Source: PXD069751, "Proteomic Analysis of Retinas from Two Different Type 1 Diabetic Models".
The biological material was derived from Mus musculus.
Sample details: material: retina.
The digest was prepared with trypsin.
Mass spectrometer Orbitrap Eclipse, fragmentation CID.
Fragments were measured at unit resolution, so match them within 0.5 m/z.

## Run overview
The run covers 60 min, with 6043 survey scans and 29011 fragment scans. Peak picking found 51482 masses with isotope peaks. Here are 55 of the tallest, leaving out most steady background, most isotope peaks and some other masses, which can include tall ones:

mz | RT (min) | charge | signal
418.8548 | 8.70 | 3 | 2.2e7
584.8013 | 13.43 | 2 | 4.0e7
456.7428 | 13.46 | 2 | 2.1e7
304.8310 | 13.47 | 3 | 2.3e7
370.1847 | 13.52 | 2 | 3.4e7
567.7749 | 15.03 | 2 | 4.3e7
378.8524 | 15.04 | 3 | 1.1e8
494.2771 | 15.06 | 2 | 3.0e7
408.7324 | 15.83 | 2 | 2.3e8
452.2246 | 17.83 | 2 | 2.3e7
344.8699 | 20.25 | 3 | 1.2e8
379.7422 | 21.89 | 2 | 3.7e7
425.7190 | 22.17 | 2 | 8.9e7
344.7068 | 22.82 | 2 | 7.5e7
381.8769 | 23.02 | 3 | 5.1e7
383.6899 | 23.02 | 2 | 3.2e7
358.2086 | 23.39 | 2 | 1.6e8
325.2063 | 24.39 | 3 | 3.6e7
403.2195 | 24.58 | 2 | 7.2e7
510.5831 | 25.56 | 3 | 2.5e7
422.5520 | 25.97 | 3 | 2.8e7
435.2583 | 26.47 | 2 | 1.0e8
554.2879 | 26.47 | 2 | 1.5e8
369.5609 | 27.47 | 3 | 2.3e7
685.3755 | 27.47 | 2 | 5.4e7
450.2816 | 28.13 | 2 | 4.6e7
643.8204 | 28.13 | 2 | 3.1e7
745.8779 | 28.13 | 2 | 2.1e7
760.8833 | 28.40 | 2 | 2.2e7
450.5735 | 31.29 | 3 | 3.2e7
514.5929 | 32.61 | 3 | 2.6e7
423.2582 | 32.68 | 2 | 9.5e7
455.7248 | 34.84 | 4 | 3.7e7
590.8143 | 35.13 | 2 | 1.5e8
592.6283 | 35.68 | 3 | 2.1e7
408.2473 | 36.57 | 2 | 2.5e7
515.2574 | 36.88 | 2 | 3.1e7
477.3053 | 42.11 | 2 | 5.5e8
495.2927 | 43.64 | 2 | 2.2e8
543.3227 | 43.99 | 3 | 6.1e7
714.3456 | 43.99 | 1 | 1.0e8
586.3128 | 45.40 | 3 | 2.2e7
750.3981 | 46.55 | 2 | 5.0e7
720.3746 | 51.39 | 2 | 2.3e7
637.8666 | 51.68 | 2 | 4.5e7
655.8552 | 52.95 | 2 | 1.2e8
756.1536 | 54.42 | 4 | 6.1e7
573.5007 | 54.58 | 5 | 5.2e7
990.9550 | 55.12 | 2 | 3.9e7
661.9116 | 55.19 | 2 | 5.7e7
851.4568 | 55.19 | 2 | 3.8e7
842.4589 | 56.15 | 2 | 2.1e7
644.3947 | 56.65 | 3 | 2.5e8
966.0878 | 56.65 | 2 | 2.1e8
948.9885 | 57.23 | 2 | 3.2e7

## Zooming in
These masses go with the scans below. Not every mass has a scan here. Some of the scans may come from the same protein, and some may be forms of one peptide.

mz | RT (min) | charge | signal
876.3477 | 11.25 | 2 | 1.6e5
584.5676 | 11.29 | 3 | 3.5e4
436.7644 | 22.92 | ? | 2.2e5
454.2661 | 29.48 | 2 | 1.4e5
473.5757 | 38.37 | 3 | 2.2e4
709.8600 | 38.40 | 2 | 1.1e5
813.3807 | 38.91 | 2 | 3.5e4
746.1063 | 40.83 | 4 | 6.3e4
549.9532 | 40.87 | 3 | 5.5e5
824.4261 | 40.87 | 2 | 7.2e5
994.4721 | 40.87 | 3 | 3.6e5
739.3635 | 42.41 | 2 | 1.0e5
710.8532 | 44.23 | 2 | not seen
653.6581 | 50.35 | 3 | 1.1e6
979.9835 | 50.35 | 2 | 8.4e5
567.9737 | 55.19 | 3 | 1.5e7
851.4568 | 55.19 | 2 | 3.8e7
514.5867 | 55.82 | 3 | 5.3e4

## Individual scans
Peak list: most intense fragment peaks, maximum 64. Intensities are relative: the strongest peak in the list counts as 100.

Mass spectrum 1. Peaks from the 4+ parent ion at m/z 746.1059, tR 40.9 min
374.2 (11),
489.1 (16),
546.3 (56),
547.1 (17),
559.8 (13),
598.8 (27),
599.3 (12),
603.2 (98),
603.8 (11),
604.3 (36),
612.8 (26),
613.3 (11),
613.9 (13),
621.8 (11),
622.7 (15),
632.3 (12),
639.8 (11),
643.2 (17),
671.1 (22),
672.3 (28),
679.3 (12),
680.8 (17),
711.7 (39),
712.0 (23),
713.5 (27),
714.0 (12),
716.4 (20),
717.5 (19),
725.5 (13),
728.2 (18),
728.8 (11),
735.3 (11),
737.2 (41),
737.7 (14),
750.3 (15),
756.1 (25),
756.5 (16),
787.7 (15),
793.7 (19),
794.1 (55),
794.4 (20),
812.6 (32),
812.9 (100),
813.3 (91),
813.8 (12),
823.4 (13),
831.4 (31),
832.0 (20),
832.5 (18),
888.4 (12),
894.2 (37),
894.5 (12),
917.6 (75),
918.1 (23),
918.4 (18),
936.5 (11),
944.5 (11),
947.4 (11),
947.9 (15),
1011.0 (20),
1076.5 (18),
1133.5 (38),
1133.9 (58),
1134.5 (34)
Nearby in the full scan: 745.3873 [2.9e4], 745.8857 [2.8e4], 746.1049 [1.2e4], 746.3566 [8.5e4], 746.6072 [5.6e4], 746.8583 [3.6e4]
Peptide: LQAALDNEAGGRPAMEPGN[+0.9840]GSLDLGGDAAGR
How sure: 85%
Fragment ions:
mz,ion
374.2,y4
489.1,y5
546.3,y6
547.1,y6 isotope
598.8,b12++
603.2,y7
679.3,y15++
716.4,y8
812.9,b16++
831.4,y9
944.5,y10
947.4,b19++
1076.5,b22++
1133.9,b23++

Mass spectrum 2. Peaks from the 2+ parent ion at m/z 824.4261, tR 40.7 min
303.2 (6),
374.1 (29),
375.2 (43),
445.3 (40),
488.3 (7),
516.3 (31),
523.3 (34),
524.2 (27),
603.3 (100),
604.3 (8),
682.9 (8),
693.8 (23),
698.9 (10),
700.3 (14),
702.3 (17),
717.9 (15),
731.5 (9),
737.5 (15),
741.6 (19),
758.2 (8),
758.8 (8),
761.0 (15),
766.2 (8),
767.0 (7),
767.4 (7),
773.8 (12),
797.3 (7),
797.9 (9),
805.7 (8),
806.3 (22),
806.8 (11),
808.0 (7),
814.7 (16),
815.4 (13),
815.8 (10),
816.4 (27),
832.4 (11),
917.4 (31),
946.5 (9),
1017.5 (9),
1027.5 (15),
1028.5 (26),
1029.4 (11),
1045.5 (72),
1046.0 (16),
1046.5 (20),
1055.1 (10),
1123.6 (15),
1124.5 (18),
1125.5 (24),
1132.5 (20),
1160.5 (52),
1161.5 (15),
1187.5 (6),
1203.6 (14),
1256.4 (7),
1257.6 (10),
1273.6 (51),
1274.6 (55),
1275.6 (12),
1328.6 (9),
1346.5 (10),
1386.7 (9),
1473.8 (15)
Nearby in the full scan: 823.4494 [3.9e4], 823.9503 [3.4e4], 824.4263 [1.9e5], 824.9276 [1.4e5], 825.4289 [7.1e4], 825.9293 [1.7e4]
Peptide: NFILDQTNVSAAAQR
How sure: 99%
Fragment ions:
mz,ion
303.2,y2
374.1,y3
375.2,b3
445.3,y4
488.3,b4
516.3,y5
523.3,y10++
603.3,y6 or b5
693.8,y13++
702.3,y7
731.5,b6
816.4,y8
832.4,b7
917.4,y9
946.5,b8
1027.5,b9-H2O or y10-H2O
1028.5,b9-NH3 or y10-NH3
1045.5,y10
1132.5,b10
1160.5,y11
1161.5,y11 isotope
1203.6,b11
1257.6,b12-NH3
1273.6,y12
1274.6,b12
1275.6,b12 isotope
1328.6,b13-NH3
1386.7,y13
1473.8,b14

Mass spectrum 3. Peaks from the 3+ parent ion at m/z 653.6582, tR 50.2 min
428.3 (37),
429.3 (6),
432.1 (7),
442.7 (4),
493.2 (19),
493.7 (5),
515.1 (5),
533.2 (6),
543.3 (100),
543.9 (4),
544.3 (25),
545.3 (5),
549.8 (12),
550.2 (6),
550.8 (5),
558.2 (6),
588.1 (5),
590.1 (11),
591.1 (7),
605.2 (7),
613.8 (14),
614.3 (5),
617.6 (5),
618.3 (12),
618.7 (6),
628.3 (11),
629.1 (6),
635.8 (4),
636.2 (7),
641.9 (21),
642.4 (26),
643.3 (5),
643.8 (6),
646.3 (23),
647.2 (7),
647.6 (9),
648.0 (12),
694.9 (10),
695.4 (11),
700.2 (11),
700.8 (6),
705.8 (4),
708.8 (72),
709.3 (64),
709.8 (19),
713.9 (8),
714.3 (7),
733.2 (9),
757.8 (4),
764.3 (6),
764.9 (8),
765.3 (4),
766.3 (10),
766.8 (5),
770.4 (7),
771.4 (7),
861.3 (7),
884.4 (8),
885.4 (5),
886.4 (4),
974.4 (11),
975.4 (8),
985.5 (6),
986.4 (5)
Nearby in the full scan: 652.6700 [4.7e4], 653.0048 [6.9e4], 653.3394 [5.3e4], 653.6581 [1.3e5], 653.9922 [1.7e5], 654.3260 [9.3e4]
Peptide: ACADATLSQITNNIDPVGR
How sure: 99%
Fragment ions:
mz,ion
428.3,y4
429.3,y4 isotope
432.1,b5
493.2,y9++
533.2,b6
543.3,y5
549.8,y10++
613.8,y11++
618.3,a7
628.3,b7-H2O
646.3,b7
647.2,b7 isotope
648.0,parent-H2O+++
708.8,b14++
713.9,y13++
733.2,b8
766.3,b15++
770.4,y7
861.3,b9
974.4,b10
975.4,b10 isotope
985.5,y9

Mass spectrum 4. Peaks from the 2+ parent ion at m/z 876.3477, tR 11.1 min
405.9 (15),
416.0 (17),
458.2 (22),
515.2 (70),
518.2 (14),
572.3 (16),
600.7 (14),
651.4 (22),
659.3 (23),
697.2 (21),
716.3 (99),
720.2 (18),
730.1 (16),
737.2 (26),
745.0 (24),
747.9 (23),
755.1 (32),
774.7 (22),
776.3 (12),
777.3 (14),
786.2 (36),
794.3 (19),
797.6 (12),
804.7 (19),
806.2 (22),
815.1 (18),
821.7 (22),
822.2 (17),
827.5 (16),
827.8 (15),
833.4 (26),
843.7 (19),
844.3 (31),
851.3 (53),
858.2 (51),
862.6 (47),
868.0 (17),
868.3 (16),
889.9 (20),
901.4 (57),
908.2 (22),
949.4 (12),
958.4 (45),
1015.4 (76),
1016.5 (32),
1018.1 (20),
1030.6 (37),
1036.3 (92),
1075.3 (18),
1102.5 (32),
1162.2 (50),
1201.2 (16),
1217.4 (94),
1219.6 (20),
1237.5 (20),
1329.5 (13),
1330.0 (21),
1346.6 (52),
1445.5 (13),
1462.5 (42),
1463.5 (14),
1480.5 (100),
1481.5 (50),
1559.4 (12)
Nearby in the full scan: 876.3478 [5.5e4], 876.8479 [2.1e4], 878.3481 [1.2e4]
Peptide: SGC[+57.0215]TEDSGGGQGSGGGEPR
How sure: 99%
Fragment ions:
mz,ion
458.2,y4
515.2,y5
572.3,y6
659.3,y7
716.3,y8
737.2,b7
776.3,b8-H2O
794.3,b8
844.3,y9
851.3,b9
901.4,y10
908.2,b10
958.4,y11
1015.4,y12
1016.5,y12 isotope
1036.3,b11
1075.3,b12-H2O
1102.5,y13
1217.4,y14
1237.5,b14
1329.5,y15-NH3
1346.6,y15
1462.5,b17-H2O
1480.5,b17
1481.5,b17 isotope

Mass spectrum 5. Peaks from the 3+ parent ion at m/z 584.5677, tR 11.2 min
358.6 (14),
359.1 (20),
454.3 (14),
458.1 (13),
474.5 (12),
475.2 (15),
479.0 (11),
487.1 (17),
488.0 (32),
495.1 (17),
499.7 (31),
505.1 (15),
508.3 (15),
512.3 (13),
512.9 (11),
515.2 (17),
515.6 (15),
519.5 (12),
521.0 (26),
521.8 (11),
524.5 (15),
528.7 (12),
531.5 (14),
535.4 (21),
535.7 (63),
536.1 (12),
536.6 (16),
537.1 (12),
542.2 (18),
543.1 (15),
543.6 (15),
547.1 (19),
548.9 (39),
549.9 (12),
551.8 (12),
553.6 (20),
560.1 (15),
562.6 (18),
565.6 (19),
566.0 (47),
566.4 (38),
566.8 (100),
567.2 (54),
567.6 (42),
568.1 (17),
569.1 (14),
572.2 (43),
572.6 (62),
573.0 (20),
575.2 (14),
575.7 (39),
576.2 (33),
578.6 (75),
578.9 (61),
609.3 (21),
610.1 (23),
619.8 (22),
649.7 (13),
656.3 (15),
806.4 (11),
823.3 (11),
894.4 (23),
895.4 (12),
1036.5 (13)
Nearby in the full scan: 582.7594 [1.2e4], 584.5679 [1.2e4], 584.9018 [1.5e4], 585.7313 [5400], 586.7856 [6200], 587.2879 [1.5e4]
Same neutral mass as scan 4, at another charge and at about the same time. Recurring here: that scan's b11, y5 and y6.
Peptide: SGC[+57.0215]TEDSGGGQGSGGGEPR
How sure: 90%
Fragment ions:
mz,ion
515.6,y5
535.4,b5
551.8,y13++
572.6,y6
578.9,parent-H2O+++
1036.5,b11

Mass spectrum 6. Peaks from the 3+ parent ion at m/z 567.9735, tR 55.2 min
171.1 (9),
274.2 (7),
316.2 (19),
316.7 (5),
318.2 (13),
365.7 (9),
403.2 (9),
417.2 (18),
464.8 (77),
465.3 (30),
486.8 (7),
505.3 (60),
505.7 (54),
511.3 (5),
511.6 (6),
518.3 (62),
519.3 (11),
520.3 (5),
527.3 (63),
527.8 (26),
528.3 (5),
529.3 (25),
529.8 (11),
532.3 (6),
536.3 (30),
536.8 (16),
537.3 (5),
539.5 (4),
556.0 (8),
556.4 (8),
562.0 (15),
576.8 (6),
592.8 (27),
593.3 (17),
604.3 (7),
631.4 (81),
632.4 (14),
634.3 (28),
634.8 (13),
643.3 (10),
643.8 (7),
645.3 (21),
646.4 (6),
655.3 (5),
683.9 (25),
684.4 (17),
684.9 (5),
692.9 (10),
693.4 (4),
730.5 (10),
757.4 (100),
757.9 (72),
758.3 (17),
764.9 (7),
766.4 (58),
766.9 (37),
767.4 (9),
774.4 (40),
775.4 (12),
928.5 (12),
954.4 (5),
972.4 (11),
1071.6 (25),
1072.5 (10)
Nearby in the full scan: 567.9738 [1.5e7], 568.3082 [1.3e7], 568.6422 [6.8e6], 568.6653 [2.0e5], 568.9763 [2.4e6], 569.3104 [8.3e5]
Peptide: AVFVDLEPTVIDEVR
How sure: 99%
Fragment ions:
mz,ion
171.1,b2
274.2,y2
316.2,y5++
318.2,b3
365.7,y6++
403.2,y3
417.2,b4
464.8,y8++
486.8,b9++
518.3,y4
519.3,y4 isotope
527.3,b10-H2O++
529.3,y9++
532.3,b5
536.3,b10++
562.0,parent-H2O+++
576.8,y10-H2O++
592.8,b11++
631.4,y5
632.4,y5 isotope
634.3,y11-H2O++
643.3,y11++
645.3,b6
646.4,b6 isotope
683.9,y12-H2O++
692.9,y12++
730.5,y6
757.4,y13-H2O++
764.9,b14++
766.4,y13++
774.4,b7
775.4,b7 isotope
928.5,y8
954.4,b9-H2O
972.4,b9
1071.6,b10
1072.5,b10 isotope

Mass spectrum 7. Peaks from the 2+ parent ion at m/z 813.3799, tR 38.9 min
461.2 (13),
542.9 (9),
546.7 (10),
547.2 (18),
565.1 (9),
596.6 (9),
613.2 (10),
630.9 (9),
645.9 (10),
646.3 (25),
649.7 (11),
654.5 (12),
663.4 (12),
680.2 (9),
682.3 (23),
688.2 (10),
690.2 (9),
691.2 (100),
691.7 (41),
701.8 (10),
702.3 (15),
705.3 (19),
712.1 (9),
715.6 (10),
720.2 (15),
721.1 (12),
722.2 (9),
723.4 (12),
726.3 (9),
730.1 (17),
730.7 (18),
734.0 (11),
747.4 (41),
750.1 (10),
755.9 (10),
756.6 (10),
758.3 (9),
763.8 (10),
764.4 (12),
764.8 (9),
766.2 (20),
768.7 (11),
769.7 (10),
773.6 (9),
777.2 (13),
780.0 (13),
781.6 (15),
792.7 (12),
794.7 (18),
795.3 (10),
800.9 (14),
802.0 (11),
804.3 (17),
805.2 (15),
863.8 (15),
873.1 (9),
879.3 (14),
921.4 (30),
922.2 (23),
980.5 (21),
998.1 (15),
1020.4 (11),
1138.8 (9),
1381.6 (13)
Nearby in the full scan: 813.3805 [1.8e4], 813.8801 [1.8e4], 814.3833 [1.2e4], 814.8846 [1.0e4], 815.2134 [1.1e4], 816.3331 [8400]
Peptide: MLPTYVCATPDGTEK
How sure: 65%
Fragment ions:
mz,ion
461.2,y9++
646.3,y6
691.2,y13++
705.3,b6
747.4,y7
804.3,parent-H2O++
879.3,b8
921.4,y9
980.5,b9
1020.4,y10
1381.6,y13

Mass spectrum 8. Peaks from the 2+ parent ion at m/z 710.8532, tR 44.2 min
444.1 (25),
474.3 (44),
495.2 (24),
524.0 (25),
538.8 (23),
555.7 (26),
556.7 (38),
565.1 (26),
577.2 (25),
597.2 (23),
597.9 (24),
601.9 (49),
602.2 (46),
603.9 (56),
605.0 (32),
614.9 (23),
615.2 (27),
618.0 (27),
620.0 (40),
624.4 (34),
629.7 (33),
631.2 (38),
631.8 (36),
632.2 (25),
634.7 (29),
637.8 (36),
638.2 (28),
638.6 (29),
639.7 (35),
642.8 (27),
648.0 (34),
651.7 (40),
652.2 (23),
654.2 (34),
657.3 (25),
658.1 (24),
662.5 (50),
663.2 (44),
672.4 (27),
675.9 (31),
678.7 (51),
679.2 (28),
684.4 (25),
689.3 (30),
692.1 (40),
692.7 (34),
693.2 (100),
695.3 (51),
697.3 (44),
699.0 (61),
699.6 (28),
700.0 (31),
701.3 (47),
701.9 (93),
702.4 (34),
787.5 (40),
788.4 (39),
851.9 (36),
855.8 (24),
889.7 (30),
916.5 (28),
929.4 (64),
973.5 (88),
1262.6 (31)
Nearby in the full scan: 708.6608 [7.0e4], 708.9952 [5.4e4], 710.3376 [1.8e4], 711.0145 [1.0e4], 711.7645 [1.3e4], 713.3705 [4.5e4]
Peptide: ASGCEGEDVVTLLK
How sure: 80%
Fragment ions:
mz,ion
474.3,y4
631.8,y12++
672.4,y6
701.9,parent-H2O++
787.5,y7
916.5,y8
973.5,y9
1262.6,y12

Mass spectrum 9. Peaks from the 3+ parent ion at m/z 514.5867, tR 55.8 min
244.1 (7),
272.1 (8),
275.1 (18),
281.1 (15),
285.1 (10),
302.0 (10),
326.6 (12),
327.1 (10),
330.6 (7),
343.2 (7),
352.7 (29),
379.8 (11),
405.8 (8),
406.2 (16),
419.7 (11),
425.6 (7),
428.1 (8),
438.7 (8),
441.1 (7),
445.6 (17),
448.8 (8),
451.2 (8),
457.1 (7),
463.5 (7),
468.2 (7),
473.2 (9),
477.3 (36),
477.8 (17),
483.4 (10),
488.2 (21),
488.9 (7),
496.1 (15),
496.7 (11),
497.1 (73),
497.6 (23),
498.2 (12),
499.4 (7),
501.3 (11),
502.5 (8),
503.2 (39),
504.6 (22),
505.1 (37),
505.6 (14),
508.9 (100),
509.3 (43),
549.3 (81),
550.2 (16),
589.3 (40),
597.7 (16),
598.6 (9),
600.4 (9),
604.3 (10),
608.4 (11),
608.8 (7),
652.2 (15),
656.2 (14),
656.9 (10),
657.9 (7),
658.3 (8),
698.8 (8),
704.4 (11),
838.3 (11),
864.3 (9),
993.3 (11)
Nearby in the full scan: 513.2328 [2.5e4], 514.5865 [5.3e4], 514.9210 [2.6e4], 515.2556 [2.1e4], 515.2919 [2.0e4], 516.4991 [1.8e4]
Peptide: TIQFVDWCPTGFK
How sure: 85%
Fragment ions:
mz,ion
326.6,y6++
343.2,b3
352.7,b6++
419.7,y7++
445.6,b7++
468.2,y8-H2O++
473.2,b4-NH3
477.3,y8++
497.1,b8++
508.9,parent-H2O+++
549.3,y5
550.2,y5 isotope
589.3,b5
600.4,y10++
652.2,y6
698.8,b12++
704.4,b6
838.3,y7
993.3,b8

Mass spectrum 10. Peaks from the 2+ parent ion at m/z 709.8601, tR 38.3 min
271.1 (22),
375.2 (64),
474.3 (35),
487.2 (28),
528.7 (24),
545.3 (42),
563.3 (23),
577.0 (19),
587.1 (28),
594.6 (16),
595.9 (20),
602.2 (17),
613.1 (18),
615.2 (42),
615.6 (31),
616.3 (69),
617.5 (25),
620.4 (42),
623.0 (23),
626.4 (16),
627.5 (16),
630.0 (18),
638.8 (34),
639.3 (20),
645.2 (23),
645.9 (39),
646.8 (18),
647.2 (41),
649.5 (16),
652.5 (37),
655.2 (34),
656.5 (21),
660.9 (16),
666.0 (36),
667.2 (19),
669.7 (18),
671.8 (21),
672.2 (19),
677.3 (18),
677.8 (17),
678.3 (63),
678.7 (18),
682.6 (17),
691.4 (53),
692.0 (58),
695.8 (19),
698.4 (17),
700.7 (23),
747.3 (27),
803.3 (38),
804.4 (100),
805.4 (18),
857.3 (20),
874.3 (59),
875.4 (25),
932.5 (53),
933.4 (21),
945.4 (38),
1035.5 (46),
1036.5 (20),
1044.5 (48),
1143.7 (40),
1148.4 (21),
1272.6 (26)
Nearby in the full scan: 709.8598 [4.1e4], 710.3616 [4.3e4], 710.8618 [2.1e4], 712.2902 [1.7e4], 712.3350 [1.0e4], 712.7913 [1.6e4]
Peptide: AAQLCGAGMAAVVEK
How sure: 99%
Fragment ions:
mz,ion
271.1,b3
375.2,y3
474.3,y4
487.2,b5
545.3,y5
615.2,b7
616.3,y6
638.8,y13++
672.2,b8
700.7,parent-H2O++
747.3,y7
803.3,b9
804.4,y8
805.4,y8 isotope
857.3,b10-NH3
874.3,b10
875.4,y9
932.5,y10
933.4,y10 isotope
945.4,b11
1035.5,y11
1036.5,y11 isotope
1044.5,b12
1272.6,b14

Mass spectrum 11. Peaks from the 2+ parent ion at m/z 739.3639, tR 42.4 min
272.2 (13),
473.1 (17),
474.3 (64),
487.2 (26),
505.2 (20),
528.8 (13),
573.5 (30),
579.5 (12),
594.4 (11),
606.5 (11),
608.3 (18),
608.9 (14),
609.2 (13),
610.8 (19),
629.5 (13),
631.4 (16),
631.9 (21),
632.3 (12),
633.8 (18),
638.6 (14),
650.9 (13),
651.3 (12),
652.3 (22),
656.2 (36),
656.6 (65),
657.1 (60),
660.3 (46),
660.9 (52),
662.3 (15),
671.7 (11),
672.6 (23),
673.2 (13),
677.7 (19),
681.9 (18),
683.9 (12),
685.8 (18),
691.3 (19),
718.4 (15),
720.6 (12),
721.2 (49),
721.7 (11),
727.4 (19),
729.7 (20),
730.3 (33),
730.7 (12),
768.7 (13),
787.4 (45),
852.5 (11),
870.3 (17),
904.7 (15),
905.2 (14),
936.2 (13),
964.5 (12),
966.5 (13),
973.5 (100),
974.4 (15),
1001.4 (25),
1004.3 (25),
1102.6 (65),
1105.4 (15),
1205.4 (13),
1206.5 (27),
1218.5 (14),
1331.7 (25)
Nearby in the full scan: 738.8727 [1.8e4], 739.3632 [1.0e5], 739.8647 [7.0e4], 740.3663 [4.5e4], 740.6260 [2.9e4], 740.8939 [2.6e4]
Peptide: ASGC[+57.0215]EGEDVVTLLK
How sure: 99%
Fragment ions:
mz,ion
474.3,y4
487.2,b5-H2O or y9++
505.2,b5
573.5,y5
631.9,y11++
660.3,y12++
672.6,y6
673.2,b7-H2O
691.3,b7
730.3,parent-H2O++
787.4,y7
905.2,b9
973.5,y9
974.4,y9 isotope
1004.3,b10
1102.6,y10
1105.4,b11
1218.5,b12
1331.7,b13

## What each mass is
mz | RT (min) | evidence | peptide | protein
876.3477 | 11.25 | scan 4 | SGC[+57.0215]TEDSGGGQGSGGGEPR | Impdh1
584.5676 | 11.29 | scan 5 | SGC[+57.0215]TEDSGGGQGSGGGEPR | Impdh1
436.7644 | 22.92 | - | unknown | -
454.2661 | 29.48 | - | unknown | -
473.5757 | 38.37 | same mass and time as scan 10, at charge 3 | AAQLCGAGMAAVVEK | Hk1
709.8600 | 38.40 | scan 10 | AAQLCGAGMAAVVEK | Hk1
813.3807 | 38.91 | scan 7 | MLPTYVCATPDGTEK (uncertain) | Hk2, if the peptide is right
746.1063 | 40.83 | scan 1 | LQAALDNEAGGRPAMEPGN[+0.9840]GSLDLGGDAAGR | Hnrnpu
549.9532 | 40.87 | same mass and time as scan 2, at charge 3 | NFILDQTNVSAAAQR | Hnrnpu
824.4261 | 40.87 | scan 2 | NFILDQTNVSAAAQR | Hnrnpu
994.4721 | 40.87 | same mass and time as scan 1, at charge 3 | LQAALDNEAGGRPAMEPGN[+0.9840]GSLDLGGDAAGR | Hnrnpu
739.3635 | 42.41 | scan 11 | ASGC[+57.0215]EGEDVVTLLK | Hk2
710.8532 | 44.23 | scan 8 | ASGCEGEDVVTLLK (uncertain) | Hk2, if the peptide is right
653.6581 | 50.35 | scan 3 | ACADATLSQITNNIDPVGR | Gnb1
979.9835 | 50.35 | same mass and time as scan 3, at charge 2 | ACADATLSQITNNIDPVGR | Gnb1
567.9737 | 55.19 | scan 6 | AVFVDLEPTVIDEVR | Tuba1a (or a close relative)
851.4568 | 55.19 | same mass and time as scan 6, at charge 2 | AVFVDLEPTVIDEVR | Tuba1a (or a close relative)
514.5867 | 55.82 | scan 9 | TIQFVDWCPTGFK | Tuba1a (or a close relative)

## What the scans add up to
- Scans 1 and 2: 2 peptides of Heterogeneous nuclear ribonucleoprotein U (Hnrnpu, Q8VEK3). These scans cover residues 38-68 and 552-566 of its 800 residues.
- Scans 6 and 9: 2 peptides of Tubulin alpha-1A chain (Tuba1a, P68369). These scans cover residues 65-79 and 340-352 of its 451 residues. Each could also come from a close relative.